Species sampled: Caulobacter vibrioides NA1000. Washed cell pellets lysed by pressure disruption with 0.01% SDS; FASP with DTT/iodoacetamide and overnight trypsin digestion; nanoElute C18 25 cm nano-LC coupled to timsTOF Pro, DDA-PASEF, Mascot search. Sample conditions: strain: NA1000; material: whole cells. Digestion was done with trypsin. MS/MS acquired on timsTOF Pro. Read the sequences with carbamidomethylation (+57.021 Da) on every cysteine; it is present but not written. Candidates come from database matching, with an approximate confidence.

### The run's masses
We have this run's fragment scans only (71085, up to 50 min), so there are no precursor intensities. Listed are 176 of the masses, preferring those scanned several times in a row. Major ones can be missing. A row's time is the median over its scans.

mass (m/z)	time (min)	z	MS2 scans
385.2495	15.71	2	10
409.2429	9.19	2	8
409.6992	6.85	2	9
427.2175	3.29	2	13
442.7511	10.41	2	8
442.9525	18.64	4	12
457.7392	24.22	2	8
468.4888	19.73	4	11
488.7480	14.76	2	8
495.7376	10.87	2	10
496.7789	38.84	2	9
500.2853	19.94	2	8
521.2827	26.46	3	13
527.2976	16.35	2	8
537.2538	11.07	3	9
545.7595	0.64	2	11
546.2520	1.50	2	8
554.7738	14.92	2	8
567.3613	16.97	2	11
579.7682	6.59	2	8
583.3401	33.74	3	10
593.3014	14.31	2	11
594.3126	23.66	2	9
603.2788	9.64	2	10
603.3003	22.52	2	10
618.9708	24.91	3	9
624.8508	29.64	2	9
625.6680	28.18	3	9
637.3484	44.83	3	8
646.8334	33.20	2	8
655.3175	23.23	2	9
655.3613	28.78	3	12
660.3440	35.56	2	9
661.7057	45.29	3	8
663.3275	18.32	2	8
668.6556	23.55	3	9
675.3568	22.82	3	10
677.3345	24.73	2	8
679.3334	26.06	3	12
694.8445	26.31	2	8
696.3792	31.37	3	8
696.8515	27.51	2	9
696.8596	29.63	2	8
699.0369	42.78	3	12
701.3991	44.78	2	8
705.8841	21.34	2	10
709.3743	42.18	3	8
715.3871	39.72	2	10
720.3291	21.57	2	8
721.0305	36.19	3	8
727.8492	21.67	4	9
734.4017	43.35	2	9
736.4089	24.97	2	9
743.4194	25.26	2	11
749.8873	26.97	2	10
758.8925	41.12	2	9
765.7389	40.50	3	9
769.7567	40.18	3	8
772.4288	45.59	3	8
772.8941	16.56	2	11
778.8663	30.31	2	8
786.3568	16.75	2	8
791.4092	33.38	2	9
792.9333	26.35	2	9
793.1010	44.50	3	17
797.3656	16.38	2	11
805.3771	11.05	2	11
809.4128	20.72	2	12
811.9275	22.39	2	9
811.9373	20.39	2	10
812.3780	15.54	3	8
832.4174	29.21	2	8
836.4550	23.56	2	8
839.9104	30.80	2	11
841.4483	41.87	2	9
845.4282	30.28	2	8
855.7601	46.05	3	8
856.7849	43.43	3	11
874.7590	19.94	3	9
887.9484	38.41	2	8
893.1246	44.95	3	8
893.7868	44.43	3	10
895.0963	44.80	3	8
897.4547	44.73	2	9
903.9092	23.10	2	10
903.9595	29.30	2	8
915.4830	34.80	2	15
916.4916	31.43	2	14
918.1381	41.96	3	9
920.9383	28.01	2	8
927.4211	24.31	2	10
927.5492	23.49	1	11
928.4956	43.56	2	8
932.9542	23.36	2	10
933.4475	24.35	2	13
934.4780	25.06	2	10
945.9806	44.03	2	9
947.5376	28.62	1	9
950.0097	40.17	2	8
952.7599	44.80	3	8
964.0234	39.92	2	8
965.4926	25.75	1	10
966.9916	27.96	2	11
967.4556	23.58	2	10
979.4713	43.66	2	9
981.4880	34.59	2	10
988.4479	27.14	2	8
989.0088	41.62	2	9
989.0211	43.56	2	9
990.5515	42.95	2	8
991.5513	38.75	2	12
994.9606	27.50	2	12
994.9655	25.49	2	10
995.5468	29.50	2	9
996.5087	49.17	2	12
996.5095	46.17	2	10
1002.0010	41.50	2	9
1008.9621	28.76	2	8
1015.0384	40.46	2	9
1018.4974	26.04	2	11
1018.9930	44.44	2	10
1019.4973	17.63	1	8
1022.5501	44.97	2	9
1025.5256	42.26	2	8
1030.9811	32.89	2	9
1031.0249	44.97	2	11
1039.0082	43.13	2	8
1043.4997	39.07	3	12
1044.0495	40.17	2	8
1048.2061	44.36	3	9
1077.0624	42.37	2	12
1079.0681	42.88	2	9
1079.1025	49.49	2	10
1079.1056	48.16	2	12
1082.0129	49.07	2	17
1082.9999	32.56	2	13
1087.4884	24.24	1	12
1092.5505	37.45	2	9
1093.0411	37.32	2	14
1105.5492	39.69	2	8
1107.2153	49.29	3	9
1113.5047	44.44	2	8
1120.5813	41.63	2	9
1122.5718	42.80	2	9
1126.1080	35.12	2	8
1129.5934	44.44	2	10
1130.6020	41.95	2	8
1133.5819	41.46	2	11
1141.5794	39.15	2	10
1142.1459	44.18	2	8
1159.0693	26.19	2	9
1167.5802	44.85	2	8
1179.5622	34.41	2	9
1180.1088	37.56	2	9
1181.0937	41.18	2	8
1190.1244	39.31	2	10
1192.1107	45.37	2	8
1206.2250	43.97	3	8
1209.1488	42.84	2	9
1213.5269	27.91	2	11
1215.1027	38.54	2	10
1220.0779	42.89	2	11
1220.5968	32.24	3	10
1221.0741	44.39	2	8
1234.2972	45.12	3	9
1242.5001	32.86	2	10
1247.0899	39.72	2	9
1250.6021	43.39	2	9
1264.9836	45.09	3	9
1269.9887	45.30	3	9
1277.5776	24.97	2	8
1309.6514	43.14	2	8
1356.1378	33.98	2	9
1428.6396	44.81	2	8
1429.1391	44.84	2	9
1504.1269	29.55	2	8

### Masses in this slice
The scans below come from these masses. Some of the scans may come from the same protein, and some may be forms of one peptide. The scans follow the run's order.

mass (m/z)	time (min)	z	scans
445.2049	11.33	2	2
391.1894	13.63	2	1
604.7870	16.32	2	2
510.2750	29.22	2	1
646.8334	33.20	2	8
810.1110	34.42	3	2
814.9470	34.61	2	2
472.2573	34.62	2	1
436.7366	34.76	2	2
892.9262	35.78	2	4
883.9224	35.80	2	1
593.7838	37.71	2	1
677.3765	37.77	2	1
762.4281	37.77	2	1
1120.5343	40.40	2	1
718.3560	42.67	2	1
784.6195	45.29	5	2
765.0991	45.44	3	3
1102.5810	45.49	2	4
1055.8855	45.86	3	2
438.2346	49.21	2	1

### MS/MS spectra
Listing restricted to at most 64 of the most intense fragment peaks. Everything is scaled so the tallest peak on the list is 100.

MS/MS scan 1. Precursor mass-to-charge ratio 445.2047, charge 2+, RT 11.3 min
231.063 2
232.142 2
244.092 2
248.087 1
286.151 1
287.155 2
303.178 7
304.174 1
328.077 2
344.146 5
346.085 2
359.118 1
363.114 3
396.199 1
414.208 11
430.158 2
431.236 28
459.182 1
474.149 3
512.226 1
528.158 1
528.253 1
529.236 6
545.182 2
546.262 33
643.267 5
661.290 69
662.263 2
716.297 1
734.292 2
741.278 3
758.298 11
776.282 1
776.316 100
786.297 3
Hits:
- IDDDQAGR | near certain, 99%
Peak annotations:
- DD internal, 231.063
- y2, 232.142
- DQ internal, 244.092
- y3-NH3, 286.151
- y3, 303.178
- b3, 344.146
- DDD internal, 346.085
- DDQ internal, 359.118
- y4-NH3, 414.208
- DDQA internal, 430.158
- y4, 431.236
- DDDQ internal, 474.149
- y5-H2O, 528.253
- y5-NH3, 529.236
- y5, 546.262
- y6, 661.290
- y7-H2O, 758.298
- y7, 776.316

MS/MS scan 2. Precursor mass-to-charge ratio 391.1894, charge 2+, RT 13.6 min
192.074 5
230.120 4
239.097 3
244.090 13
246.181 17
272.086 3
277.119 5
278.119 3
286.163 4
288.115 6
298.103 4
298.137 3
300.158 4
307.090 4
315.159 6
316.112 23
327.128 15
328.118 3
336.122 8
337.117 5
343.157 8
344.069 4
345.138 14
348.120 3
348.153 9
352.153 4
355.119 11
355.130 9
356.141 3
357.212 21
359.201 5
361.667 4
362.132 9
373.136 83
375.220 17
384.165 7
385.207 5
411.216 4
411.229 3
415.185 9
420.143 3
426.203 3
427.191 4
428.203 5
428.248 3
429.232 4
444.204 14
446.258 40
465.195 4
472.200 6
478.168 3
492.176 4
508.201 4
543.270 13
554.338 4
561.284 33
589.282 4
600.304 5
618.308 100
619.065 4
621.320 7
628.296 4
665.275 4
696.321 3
Hits:
- YGDAEVK | near certain, 99%
Peak annotations:
- GDA internal, 244.090
- y2, 246.181
- DAE-H2O internal, 298.103
- DAE internal, 316.112
- b3, 336.122
- y3-H2O, 357.212
- GDAE internal, 373.136
- y3, 375.220
- y4-H2O, 428.248
- y4-NH3, 429.232
- y4, 446.258
- y5-H2O, 543.270
- y5, 561.284
- y6-H2O, 600.304
- y6, 618.308

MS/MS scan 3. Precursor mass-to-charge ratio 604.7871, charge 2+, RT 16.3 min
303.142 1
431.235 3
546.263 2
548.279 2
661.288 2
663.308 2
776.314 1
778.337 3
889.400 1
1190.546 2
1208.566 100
Compared with scan 1, the neutral mass is about 319.16 Da heavier. The peaks in common include scan 1's y4, y5, y6 and y7. Moved by the same mass: that scan's b3 to 663.308 (b5 here).
Hits:
- YRIDDDQAGR | very likely, 90%
Peak annotations:
- b2-NH3, 303.142
- y4, 431.235
- y5, 546.263
- b4, 548.279
- y6, 661.288
- b5, 663.308
- y7, 776.314
- b6, 778.337
- y8, 889.400
- precursor, 1208.566

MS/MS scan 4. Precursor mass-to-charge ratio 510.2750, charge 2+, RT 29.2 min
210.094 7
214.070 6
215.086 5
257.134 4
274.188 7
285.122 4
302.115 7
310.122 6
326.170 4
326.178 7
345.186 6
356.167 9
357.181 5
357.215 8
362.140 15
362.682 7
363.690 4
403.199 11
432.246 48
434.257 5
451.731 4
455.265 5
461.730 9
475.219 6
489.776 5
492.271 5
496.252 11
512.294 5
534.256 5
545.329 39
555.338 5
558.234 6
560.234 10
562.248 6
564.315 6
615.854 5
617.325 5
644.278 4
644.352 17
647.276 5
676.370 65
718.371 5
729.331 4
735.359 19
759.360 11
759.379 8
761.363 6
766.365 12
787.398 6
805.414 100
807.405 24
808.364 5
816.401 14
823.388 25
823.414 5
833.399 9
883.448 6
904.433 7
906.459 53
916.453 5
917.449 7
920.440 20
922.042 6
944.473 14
Hits:
- LTEMIGEVK | near certain, 99%
Peak annotations:
- b3-H2O, 326.170
- y3-H2O, 357.215
- TEM internal, 362.140
- y4, 432.246
- b4, 475.219
- y5, 545.329
- y6, 676.370
- y7-H2O, 787.398
- y7, 805.414
- y8, 906.459

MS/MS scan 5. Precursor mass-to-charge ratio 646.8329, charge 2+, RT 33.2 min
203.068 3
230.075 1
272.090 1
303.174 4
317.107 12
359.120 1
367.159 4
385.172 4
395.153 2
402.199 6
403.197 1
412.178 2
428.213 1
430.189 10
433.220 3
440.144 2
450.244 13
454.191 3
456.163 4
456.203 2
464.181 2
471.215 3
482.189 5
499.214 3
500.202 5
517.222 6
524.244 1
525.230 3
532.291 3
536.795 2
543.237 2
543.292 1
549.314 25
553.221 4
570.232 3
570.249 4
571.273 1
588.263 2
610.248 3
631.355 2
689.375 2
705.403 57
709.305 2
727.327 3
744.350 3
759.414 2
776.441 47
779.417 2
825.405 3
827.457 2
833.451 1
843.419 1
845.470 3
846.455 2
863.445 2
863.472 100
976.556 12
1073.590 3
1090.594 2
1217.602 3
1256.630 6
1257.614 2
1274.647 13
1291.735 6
Hits:
- SDNLSAGVVFQR | near certain, 99%
Peak annotations:
- b2, 203.068
- DN internal, 230.075
- y2, 303.174
- b3, 317.107
- a4, 402.199
- b4-H2O, 412.178
- b4, 430.189
- y3-NH3, 433.220
- y3, 450.244
- b5-H2O, 499.214
- b5-NH3, 500.202
- b5, 517.222
- y4-NH3, 532.291
- y10-H2O 2+, 536.795
- y4, 549.314
- b6-H2O, 570.249
- b6, 588.263
- y5-NH3, 631.355
- y6, 705.403
- b8-NH3, 727.327
- b8, 744.350
- y7-NH3, 759.414
- y7, 776.441
- b9-H2O, 825.405
- b9, 843.419
- y8-H2O, 845.470
- y8-NH3, 846.455
- y8, 863.472
- y9, 976.556
- y10-NH3, 1073.590
- y10, 1090.594

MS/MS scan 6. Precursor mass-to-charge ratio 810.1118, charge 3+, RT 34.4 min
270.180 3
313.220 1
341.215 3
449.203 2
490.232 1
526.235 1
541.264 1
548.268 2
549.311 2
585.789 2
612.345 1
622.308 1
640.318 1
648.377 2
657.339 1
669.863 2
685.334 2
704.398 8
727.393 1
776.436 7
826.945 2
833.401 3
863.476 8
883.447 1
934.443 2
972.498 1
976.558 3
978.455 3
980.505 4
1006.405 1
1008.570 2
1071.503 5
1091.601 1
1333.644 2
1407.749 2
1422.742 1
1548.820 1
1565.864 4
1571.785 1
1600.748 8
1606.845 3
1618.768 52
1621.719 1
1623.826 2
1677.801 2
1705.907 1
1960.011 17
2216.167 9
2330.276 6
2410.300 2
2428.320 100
Compared with scan 5, this peptide measures about 1135.66 Da heavier. Shared peaks include that scan's y4, y7, y8 and y9. Moved by the same mass: that scan's b4 to 1565.864 (b15 here).
Hits:
- VLGAKPLEAEKSDNLSAGVVFQR | near certain, 99%
Peak annotations:
- b3, 270.180
- a4, 313.220
- b4, 341.215
- y4, 549.311
- b12 2+, 612.345
- y5, 648.377
- b13 2+, 669.863
- y7, 776.436
- b16 2+, 826.945
- y8, 863.476
- y9, 976.558
- y18 2+, 980.505
- b10, 1008.570
- b15-NH3, 1548.820
- b15, 1565.864
- b17-H2O, 1705.907
- y18, 1960.011
- y21, 2216.167
- precursor, 2428.320

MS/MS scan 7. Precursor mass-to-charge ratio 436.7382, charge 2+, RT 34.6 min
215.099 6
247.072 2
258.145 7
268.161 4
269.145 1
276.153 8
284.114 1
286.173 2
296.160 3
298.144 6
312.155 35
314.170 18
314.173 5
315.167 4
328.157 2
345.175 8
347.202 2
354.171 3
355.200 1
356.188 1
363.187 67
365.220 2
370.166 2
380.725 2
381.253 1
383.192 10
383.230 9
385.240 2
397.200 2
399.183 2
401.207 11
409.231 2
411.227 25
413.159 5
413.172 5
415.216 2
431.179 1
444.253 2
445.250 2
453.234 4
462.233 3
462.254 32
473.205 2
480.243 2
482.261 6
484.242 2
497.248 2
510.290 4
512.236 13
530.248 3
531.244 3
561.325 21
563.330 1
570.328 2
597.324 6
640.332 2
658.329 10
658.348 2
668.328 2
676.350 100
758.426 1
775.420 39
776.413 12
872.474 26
Hits:
- PVDVVSEK | near certain, 99%
Peak annotations:
- y2-H2O, 258.145
- y2, 276.153
- b3, 312.155
- VDV internal, 314.170
- y3-H2O, 345.175
- y3, 363.187
- a4, 383.230
- b4, 411.227
- VVSE internal, 415.216
- y4, 462.254
- b5, 510.290
- y5, 561.325
- b6, 597.324
- y6-H2O, 658.348
- y6, 676.350
- y7, 775.420
- precursor, 872.474

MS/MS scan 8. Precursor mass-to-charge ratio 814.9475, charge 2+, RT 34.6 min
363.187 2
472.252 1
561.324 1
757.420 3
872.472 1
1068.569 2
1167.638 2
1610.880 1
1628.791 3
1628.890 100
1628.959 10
Relative to scan 7, this peptide measures about 756.42 Da heavier. Recurring here: scan 7's y3 and y5. Moved by the same mass: scan 7's b3 to 1068.569 (b10 here), b4 to 1167.638 (b11 here).
Hits:
- SRLDTLAPVDVVSEK | very likely, 90%
Peak annotations:
- y3, 363.187
- b4, 472.252
- y5, 561.324
- b7, 757.420
- y8, 872.472
- b10, 1068.569
- b11, 1167.638
- precursor, 1628.890

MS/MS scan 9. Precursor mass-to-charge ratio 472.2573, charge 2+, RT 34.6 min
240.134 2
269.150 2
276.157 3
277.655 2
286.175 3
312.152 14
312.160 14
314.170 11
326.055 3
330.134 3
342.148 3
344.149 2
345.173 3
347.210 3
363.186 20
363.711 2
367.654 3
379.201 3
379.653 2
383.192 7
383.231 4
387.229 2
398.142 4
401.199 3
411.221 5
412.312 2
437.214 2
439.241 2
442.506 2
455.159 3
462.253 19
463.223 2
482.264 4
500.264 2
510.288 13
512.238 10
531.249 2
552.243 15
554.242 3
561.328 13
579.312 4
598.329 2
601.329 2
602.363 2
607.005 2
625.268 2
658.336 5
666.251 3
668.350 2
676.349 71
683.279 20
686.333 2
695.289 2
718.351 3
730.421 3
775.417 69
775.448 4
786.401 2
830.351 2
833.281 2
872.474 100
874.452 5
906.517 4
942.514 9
Against scan 7, this peptide measures about 71.04 Da heavier. Shared peaks include scan 7's y2, y3, y4, y5, y6 and y7. Moved by the same mass: that scan's b3 to 383.192 (b4 here), b4 to 482.264 (b5 here), b6 to 668.350 (b7 here).
Hits:
- APVDVVSEK | near certain, 99%
Peak annotations:
- y2, 276.157
- VVS internal, 286.175
- PVD internal, 312.152
- VDV internal, 314.170
- y3-H2O, 345.173
- y3, 363.186
- b4, 383.192
- DVVS internal, 401.199
- PVDV internal, 411.221
- y4, 462.253
- b5, 482.264
- PVDVV internal, 510.288
- y5, 561.328
- y6-H2O, 658.336
- b7, 668.350
- y6, 676.349
- y7, 775.417
- y8, 872.474

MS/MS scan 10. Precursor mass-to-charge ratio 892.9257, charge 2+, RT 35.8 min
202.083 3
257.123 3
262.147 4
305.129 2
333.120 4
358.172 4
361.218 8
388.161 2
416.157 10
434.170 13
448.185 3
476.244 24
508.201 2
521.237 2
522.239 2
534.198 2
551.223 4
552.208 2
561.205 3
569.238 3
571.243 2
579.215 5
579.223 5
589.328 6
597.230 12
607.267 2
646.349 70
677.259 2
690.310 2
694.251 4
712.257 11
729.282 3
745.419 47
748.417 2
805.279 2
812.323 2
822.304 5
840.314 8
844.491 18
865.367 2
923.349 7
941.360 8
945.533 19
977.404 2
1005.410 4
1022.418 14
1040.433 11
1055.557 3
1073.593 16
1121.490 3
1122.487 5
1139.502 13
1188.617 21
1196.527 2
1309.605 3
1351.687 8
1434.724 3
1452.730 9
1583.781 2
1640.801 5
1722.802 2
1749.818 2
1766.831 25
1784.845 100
Hits:
- SGGMTYDQTVVGLDVSR | near certain, 99%
Peak annotations:
- b3, 202.083
- y2, 262.147
- a4, 305.129
- b4, 333.120
- y3, 361.218
- b5-H2O, 416.157
- b5, 434.170
- y4, 476.244
- TYDQ internal, 508.201
- a6, 569.238
- b6-H2O, 579.223
- y5, 589.328
- b6, 597.230
- y6, 646.349
- b7-H2O, 694.251
- b7, 712.257
- y7, 745.419
- a8, 812.323
- b8-H2O, 822.304
- b8, 840.314
- y8, 844.491
- b9-H2O, 923.349
- b9, 941.360
- y9, 945.533
- b10-H2O, 1022.418
- b10, 1040.433
- y10, 1073.593
- b11-H2O, 1121.490
- b11-NH3, 1122.487
- b11, 1139.502
- y11, 1188.617
- b12, 1196.527
- b13, 1309.605
- y12, 1351.687
- y13-H2O, 1434.724
- y13, 1452.730
- y14, 1583.781
- y15, 1640.801
- precursor, 1784.845

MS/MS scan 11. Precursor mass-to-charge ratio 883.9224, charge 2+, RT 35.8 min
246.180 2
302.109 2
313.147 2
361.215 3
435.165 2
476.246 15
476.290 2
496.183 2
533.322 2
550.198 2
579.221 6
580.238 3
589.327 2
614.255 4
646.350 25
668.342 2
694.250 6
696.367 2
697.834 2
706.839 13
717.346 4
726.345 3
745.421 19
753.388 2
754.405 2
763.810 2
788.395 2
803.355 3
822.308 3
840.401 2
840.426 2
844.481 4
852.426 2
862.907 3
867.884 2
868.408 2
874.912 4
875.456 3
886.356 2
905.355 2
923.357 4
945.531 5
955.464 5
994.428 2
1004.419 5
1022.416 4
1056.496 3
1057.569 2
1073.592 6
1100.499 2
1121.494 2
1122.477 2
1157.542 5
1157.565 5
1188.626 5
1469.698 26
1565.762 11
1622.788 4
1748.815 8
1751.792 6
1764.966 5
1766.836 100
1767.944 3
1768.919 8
Against scan 10, the neutral mass is about 18.01 Da lighter. The peaks in common include scan 10's y4, y5, y6, y7, y8, y9, y10 and y11. Moved by the same mass: that scan's b6 to 579.221, b7 to 694.250, b8 to 822.308, b9 to 923.357, b10 to 1022.416.
Hits:
- SGGMT(-18.01)YDQTVVGLDVSR | very likely, 85%
Peak annotations:
- y3, 361.215
- GMT(-18.01)Y internal, 435.165
- y4, 476.246
- b6, 579.221
- y5, 589.327
- y6, 646.350
- b7, 694.250
- y7, 745.421
- b8, 822.308
- y16 2+, 840.401
- y8, 844.481
- precursor-H2O 2+, 874.912
- b9-H2O, 905.355
- b9, 923.357
- y9, 945.531
- a10, 994.428
- b10-H2O, 1004.419
- b10, 1022.416
- y10, 1073.592
- b11, 1121.494
- y11, 1188.626
- y14, 1565.762
- y15, 1622.788
- precursor, 1766.836

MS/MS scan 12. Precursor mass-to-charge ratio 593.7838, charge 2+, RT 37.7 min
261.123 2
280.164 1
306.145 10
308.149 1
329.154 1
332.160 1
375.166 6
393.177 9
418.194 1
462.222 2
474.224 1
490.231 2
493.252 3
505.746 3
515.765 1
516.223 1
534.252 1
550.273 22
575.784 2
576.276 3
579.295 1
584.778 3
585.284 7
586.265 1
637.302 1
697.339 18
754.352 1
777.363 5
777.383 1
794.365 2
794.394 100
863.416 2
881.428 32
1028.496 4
Hits:
- TGFSPFGFNGR | near certain, 99%
Peak annotations:
- b3, 306.145
- y3-NH3, 329.154
- FSP internal, 332.160
- b4-H2O, 375.166
- b4, 393.177
- b5, 490.231
- y4, 493.252
- y9-H2O 2+, 505.746
- y10-H2O 2+, 534.252
- y5, 550.273
- precursor-H2O 2+, 584.778
- b6, 637.302
- y6, 697.339
- y7-NH3, 777.363
- y7, 794.394
- y8-H2O, 863.416
- y8, 881.428
- y9, 1028.496

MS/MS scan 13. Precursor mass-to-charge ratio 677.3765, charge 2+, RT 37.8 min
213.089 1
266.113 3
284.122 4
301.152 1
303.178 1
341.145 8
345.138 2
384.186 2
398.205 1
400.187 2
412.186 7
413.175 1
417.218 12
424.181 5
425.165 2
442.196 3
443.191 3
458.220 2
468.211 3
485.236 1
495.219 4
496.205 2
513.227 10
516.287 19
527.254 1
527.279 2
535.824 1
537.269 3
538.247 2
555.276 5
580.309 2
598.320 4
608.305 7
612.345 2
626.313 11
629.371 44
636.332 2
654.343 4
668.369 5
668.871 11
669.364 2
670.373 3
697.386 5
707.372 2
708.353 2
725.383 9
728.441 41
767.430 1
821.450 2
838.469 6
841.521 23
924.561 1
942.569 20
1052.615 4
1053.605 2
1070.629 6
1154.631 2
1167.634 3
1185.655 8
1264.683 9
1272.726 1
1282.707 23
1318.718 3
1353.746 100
Hits:
- APDQTLVLVNGAR | near certain, 99%
Peak annotations:
- b3-H2O, 266.113
- b3, 284.122
- y3, 303.178
- PDQ internal, 341.145
- DQT internal, 345.138
- a4, 384.186
- y4-NH3, 400.187
- b4, 412.186
- y4, 417.218
- DQTL internal, 458.220
- a5, 485.236
- b5-H2O, 495.219
- b5-NH3, 496.205
- b5, 513.227
- y5, 516.287
- y10 2+, 535.824
- PDQTL internal, 555.276
- a6, 598.320
- b6-H2O, 608.305
- y6-NH3, 612.345
- b6, 626.313
- y6, 629.371
- PDQTLV internal, 654.343
- precursor-H2O 2+, 668.369
- precursor-NH3 2+, 668.871
- a7, 697.386
- b7-H2O, 707.372
- b7-NH3, 708.353
- b7, 725.383
- y7, 728.441
- b8-NH3, 821.450
- b8, 838.469
- y8, 841.521
- y9-H2O, 924.561
- y9, 942.569
- y10-H2O, 1052.615
- y10-NH3, 1053.605
- y10, 1070.629
- y11-H2O, 1167.634
- y11, 1185.655
- y12-H2O, 1264.683
- y12, 1282.707
- precursor, 1353.746

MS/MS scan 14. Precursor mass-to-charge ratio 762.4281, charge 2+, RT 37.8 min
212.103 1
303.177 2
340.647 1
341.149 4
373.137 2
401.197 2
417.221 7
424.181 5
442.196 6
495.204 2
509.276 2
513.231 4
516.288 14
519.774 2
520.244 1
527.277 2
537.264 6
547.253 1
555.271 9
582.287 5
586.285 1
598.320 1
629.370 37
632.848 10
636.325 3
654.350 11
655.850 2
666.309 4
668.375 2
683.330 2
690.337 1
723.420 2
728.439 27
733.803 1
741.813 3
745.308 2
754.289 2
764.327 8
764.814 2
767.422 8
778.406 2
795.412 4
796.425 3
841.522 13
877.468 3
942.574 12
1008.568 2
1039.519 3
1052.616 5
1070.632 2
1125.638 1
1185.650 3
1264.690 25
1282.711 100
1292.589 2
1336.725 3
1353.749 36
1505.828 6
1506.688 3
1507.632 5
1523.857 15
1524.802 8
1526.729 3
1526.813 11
Compared with scan 13, the neutral mass is about 170.10 Da heavier. The peaks in common include scan 13's y5, y6, y7, y8, y9, y10, y11 and y12. Moved by the same mass: scan 13's b4 to 582.287 (b6 here), b5 to 683.330 (b7 here), b6 to 796.425 (b8 here), b8 to 1008.568 (b10 here).
Hits:
- GLAPDQTLVLVNGAR | near certain, 99%
Peak annotations:
- y3, 303.177
- y4, 417.221
- PDQT internal, 442.196
- y5, 516.288
- b6, 582.287
- y6, 629.370
- y12-H2O 2+, 632.848
- b7-NH3, 666.309
- y13-H2O 2+, 668.375
- b7, 683.330
- y7, 728.439
- b8-H2O, 778.406
- b8, 796.425
- y8, 841.522
- b9-H2O, 877.468
- y9, 942.574
- b10, 1008.568
- y10-H2O, 1052.616
- y10, 1070.632
- y11, 1185.650
- y12-H2O, 1264.690
- y12, 1282.711
- y13-NH3, 1336.725
- y13, 1353.749
- precursor, 1523.857

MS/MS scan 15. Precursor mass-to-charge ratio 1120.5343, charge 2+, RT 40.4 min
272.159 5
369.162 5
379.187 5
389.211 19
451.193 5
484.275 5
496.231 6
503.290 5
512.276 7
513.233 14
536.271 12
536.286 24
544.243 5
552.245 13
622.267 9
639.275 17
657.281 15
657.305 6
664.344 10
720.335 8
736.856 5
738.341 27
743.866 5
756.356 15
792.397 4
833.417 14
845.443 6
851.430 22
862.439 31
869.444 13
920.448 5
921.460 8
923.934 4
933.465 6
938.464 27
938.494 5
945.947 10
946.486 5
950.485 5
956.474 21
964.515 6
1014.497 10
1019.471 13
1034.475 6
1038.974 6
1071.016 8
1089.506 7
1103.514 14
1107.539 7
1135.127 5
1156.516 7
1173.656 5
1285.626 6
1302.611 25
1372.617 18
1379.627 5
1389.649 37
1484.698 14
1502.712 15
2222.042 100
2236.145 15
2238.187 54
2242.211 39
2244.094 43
Hits:
- TTFYGS(-18.01)VLSPNNDPTGAFDVR | toss-up, 60%
Peak annotations:
- y3, 389.211
- b4, 513.233
- y4, 536.286
- b5-H2O, 552.245
- b6, 639.275
- y6, 664.344
- b7-H2O, 720.335
- b7, 738.341
- y15-H2O 2+, 792.397
- b8-H2O, 833.417
- b8, 851.430
- y8, 862.439
- b9-H2O, 920.448
- b9, 938.464
- y18 2+, 945.947
- y19 2+, 1019.471
- y12, 1302.611
- y13-NH3, 1372.617
- y13, 1389.649
- y14-H2O, 1484.698
- y14, 1502.712

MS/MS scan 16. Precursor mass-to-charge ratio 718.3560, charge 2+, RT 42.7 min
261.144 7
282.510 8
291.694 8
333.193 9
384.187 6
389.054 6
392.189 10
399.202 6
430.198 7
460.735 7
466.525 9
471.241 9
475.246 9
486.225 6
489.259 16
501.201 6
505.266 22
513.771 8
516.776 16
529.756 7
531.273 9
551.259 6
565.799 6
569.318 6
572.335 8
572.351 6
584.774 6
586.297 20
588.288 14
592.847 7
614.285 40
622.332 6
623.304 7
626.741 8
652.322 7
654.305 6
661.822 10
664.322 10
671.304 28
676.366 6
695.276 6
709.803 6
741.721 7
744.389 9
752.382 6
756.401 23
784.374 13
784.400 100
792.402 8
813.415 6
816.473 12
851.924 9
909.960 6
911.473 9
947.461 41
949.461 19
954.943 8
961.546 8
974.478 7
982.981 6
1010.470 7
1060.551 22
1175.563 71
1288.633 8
Hits:
- DRDNIGLYLDLE | near certain, 99%
Peak annotations:
- y2, 261.144
- b7-NH3 2+, 384.187
- y4-H2O, 471.241
- y4, 489.259
- b4, 501.201
- LYLD internal, 505.266
- a5, 586.297
- b10 2+, 588.288
- b5, 614.285
- y5, 652.322
- b6, 671.304
- a7, 756.401
- b7, 784.400
- b8, 947.461
- b9, 1060.551
- b10, 1175.563
- b11, 1288.633

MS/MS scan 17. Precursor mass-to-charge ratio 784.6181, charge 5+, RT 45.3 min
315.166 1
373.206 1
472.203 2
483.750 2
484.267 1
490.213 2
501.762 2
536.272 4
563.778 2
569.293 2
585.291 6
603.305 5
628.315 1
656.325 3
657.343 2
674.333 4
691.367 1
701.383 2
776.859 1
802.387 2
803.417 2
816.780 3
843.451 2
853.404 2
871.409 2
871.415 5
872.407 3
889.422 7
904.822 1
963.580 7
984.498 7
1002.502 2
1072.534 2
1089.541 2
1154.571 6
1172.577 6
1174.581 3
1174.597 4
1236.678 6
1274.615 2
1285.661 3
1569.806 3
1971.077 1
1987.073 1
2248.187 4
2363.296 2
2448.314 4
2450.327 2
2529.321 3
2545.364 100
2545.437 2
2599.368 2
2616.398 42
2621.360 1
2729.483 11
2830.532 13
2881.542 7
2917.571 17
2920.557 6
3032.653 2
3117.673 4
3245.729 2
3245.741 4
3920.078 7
Hits:
- TGTTELAQSLSTLAPSINFPRPAITDGTDHIRPATLR | very likely, 90%
Peak annotations:
- SIN internal, 315.166
- STLA internal, 373.206
- b5-H2O, 472.203
- b5, 490.213
- b6-H2O, 585.291
- b6, 603.305
- b7-H2O, 656.325
- b7, 674.333
- b8, 802.387
- y22 3+, 816.780
- b9-H2O, 871.415
- b9-NH3, 872.407
- b9, 889.422
- y8, 963.580
- b10-H2O, 984.498
- b10, 1002.502
- b11, 1089.541
- b12-H2O, 1172.577
- y11, 1236.678
- b13-H2O, 1285.661
- y18, 1987.073
- y20, 2248.187
- y22, 2448.314
- b24-NH3, 2450.327
- y23, 2545.364
- y24-NH3, 2599.368
- y24, 2616.398
- y25, 2729.483
- y26, 2830.532
- y27, 2917.571
- y29, 3117.673
- y30, 3245.741

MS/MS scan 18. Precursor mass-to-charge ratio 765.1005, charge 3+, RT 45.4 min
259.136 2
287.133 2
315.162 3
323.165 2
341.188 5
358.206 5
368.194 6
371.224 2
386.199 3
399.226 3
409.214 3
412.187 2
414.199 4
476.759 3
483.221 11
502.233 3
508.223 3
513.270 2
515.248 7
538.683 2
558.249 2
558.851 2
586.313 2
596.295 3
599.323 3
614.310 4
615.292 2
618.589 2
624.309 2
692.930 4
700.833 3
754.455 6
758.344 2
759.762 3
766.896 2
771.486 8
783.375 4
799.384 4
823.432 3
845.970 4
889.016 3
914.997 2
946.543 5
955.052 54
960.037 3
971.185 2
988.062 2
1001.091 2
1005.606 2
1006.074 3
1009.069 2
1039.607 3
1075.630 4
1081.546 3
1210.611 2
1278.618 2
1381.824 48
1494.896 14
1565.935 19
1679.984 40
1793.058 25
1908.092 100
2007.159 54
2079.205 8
Hits:
- GSAAVDLNAIPTIALDRVEVLR | very likely, 90%
Peak annotations:
- b4, 287.133
- a5, 358.206
- b5-H2O, 368.194
- b5, 386.199
- AVDL internal, 399.226
- DLNA internal, 414.199
- b6-H2O, 483.221
- b7-H2O, 596.295
- b7, 614.310
- y6-NH3, 754.455
- y6, 771.486
- b9, 799.384
- y19 2+, 1039.607
- y12, 1381.824
- y13, 1494.896
- y14, 1565.935
- y15, 1679.984
- y16, 1793.058
- y17, 1908.092
- y18, 2007.159

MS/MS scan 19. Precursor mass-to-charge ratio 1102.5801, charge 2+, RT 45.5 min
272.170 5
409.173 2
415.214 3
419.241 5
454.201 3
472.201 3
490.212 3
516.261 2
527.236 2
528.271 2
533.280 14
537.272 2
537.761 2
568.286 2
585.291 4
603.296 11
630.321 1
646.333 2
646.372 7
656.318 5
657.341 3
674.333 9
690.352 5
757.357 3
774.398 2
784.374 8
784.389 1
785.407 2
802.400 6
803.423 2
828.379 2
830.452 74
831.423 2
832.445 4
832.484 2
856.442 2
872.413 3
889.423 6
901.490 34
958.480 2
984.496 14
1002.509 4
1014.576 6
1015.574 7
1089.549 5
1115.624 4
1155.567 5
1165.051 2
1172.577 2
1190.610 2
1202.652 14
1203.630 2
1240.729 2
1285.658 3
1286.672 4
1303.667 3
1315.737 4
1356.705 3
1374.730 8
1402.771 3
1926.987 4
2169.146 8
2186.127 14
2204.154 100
Relative to scan 17, the neutral mass is about 1714.91 Da lighter. Shared peaks include scan 17's b5, b6, b7, b8, b9, b10 and b11. Shifted by that mass: that scan's y18 to 272.170 (y2 here), y20 to 533.280 (y4 here), y23 to 830.452 (y7 here), y24 to 901.490 (y8 here), y25 to 1014.576 (y9 here).
Hits:
- TGTTELAQSLSTLAPSINFPR | near certain, 99%
Peak annotations:
- y2, 272.170
- y3, 419.241
- b5-H2O, 472.201
- b5, 490.212
- y4-NH3, 516.261
- y4, 533.280
- b6-H2O, 585.291
- b6, 603.296
- y5, 646.372
- b7-H2O, 656.318
- b7, 674.333
- a8, 774.398
- b8-H2O, 784.389
- b8, 802.400
- y7, 830.452
- b9-NH3, 872.413
- b9, 889.423
- y8, 901.490
- b10-H2O, 984.496
- b10, 1002.509
- y9, 1014.576
- y9 13C, 1015.574
- b11, 1089.549
- y10, 1115.624
- b12-H2O, 1172.577
- b12, 1190.610
- y11, 1202.652
- b13-H2O, 1285.658
- b13-NH3, 1286.672
- b13, 1303.667
- y12, 1315.737
- b14-H2O, 1356.705
- b14, 1374.730
- y13, 1402.771
- precursor, 2204.154

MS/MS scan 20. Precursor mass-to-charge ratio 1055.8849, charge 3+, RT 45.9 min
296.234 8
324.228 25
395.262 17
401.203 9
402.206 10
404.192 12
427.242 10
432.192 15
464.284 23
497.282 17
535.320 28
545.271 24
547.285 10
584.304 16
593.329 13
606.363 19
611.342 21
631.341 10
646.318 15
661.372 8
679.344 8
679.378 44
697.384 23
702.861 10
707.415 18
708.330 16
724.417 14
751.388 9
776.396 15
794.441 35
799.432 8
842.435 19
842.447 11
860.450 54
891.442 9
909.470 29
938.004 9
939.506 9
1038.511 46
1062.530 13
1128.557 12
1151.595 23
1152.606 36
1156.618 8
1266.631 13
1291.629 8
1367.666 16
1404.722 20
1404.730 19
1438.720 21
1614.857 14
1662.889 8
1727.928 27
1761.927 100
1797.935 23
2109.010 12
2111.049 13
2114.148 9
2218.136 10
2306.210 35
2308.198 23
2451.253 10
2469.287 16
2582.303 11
Hits:
- QTPVASIYPNGYLPIIATDIEDSTAAFGLK | near certain, 98%
Peak annotations:
- LPI internal, 324.228
- IATD internal, 401.203
- y4, 464.284
- y5, 535.320
- PNGYL internal, 545.271
- b6, 584.304
- y6, 606.363
- PIIATD internal, 611.342
- PVASIY internal, 631.341
- b7-H2O, 679.378
- b7, 697.384
- y7, 707.415
- y15 2+, 776.396
- y8, 794.441
- b8-H2O, 842.435
- b8, 860.450
- y9-H2O, 891.442
- y9, 909.470
- y18 2+, 938.004
- b9-H2O, 939.506
- y10, 1038.511
- b11, 1128.557
- y11, 1151.595
- y12, 1266.631
- b12, 1291.629
- y13, 1367.666
- b13, 1404.722
- y14, 1438.720
- b15, 1614.857
- b16, 1727.928
- y17, 1761.927
- y22, 2306.210
- y23-H2O, 2451.253
- y23, 2469.287
- y24, 2582.303

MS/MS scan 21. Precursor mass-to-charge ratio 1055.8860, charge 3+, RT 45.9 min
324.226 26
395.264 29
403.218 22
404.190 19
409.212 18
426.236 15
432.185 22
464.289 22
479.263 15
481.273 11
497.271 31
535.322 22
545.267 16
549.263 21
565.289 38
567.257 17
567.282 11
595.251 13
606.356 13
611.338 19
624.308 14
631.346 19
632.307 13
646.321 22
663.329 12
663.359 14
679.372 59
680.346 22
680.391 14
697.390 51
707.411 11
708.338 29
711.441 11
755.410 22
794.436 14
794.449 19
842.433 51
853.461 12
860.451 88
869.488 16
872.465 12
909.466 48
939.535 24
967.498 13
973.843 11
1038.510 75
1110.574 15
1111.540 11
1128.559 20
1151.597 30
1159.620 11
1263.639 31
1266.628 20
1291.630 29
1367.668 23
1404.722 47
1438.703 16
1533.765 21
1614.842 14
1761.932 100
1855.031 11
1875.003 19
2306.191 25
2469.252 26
Same precursor as scan 20 and at about the same time. Shared peaks include that scan's y10, y11, y12, y13, y14, y17, y22 and y23.
Hits:
- QTPVASIYPNGYLPIIATDIEDSTAAFGLK | near certain, 99%
Peak annotations:
- LPI internal, 324.226
- PIIA internal, 395.264
- b4-NH3, 409.212
- b4, 426.236
- YPNG internal, 432.185
- y4, 464.289
- b5-H2O, 479.263
- b5, 497.271
- y5, 535.322
- PNGYL internal, 545.267
- b6-NH3, 567.282
- y6, 606.356
- PIIATD internal, 611.338
- PVASIY internal, 631.346
- b7-H2O, 679.372
- b7, 697.390
- y7, 707.411
- y8, 794.436
- b8-H2O, 842.433
- b8, 860.451
- y17-H2O 2+, 872.465
- y9, 909.466
- y10, 1038.510
- b11-H2O, 1110.574
- b11-NH3, 1111.540
- b11, 1128.559
- y11, 1151.597
- a12, 1263.639
- y12, 1266.628
- b12, 1291.630
- y13, 1367.668
- b13, 1404.722
- y14, 1438.703
- y15-H2O, 1533.765
- b15, 1614.842
- y17, 1761.932
- y18, 1875.003
- y22, 2306.191
- y23, 2469.252

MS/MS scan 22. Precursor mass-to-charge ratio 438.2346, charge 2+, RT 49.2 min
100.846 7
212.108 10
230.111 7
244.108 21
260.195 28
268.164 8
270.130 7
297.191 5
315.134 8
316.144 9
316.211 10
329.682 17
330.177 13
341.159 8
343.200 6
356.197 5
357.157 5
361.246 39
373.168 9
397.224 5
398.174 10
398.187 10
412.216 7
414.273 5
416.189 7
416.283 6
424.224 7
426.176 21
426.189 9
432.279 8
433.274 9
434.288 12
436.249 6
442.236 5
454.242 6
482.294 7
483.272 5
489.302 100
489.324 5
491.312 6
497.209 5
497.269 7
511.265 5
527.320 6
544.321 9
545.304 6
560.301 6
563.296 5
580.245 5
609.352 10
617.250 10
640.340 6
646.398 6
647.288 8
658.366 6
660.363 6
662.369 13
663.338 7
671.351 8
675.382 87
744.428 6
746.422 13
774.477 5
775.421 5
Hits:
- EAWGATLK | near certain, 99%
Peak annotations:
- GAT internal, 230.111
- WG internal, 244.108
- y2, 260.195
- y6-NH3 2+, 329.682
- y3, 361.246
- y4-H2O, 414.273
- WGAT internal, 416.189
- b4-H2O, 426.176
- y4, 432.279
- y5, 489.302
- b5-H2O, 497.209
- y6-NH3, 658.366
- y6, 675.382
- y7, 746.422

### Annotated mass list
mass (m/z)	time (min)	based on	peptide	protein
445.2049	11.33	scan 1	IDDDQAGR	TonB-dependent outer membrane receptor (A0A0H3C848)
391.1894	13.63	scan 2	YGDAEVK	TonB-dependent outer membrane receptor (A0A0H3C848)
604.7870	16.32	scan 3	YRIDDDQAGR	TonB-dependent outer membrane receptor (A0A0H3C848)
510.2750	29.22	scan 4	LTEMIGEVK	bioB
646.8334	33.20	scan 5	SDNLSAGVVFQR	TonB-dependent outer membrane receptor (A0A0H3C848)
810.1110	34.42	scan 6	VLGAKPLEAEKSDNLSAGVVFQR	TonB-dependent outer membrane receptor (A0A0H3C848)
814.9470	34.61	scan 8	SRLDTLAPVDVVSEK	TonB-dependent outer membrane receptor (A0A0H3C848)
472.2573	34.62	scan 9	APVDVVSEK	TonB-dependent outer membrane receptor (A0A0H3C848)
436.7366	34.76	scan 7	PVDVVSEK	TonB-dependent outer membrane receptor (A0A0H3C848)
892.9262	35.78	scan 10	SGGMTYDQTVVGLDVSR	TonB-dependent outer membrane receptor (A0A0H3C848)
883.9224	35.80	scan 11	SGGMT(-18.01)YDQTVVGLDVSR	TonB-dependent outer membrane receptor (A0A0H3C848)
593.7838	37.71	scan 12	TGFSPFGFNGR	TonB-dependent outer membrane receptor (A0A0H3C848)
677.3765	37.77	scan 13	APDQTLVLVNGAR	TonB-dependent outer membrane receptor (A0A0H3C848)
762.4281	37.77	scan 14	GLAPDQTLVLVNGAR	TonB-dependent outer membrane receptor (A0A0H3C848)
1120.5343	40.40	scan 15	TTFYGS(-18.01)VLSPNNDPTGAFDVR (uncertain)	TonB-dependent outer membrane receptor (A0A0H3C848), if the peptide is right
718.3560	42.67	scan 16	DRDNIGLYLDLE	TonB-dependent outer membrane receptor (A0A0H3C848)
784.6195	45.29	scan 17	TGTTELAQSLSTLAPSINFPRPAITDGTDHIRPATLR	TonB-dependent outer membrane receptor (A0A0H3C848)
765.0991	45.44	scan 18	GSAAVDLNAIPTIALDRVEVLR	TonB-dependent outer membrane receptor (A0A0H3C848)
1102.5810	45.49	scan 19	TGTTELAQSLSTLAPSINFPR	TonB-dependent outer membrane receptor (A0A0H3C848)
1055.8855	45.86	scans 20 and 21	QTPVASIYPNGYLPIIATDIEDSTAAFGLK	TonB-dependent outer membrane receptor (A0A0H3C848)
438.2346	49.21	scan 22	EAWGATLK	TonB-dependent outer membrane receptor (A0A0H3C848)

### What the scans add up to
- Scans 1, 2, 3, 5, 6, 7, 8, 9, 10, 11, 12, 13, 14, 16, 17, 18, 19, 20, 21 and 22: 18 peptides of TonB-dependent outer membrane receptor (CCNA_01738, A0A0H3C848). These scans cover residues 47-61, 66-117, 133-154, 257-263, 306-335, 376-392, 452-463, 553-575, 644-653, 712-719 and 789-799 of its 809 residues. Scan 15 may belong here too.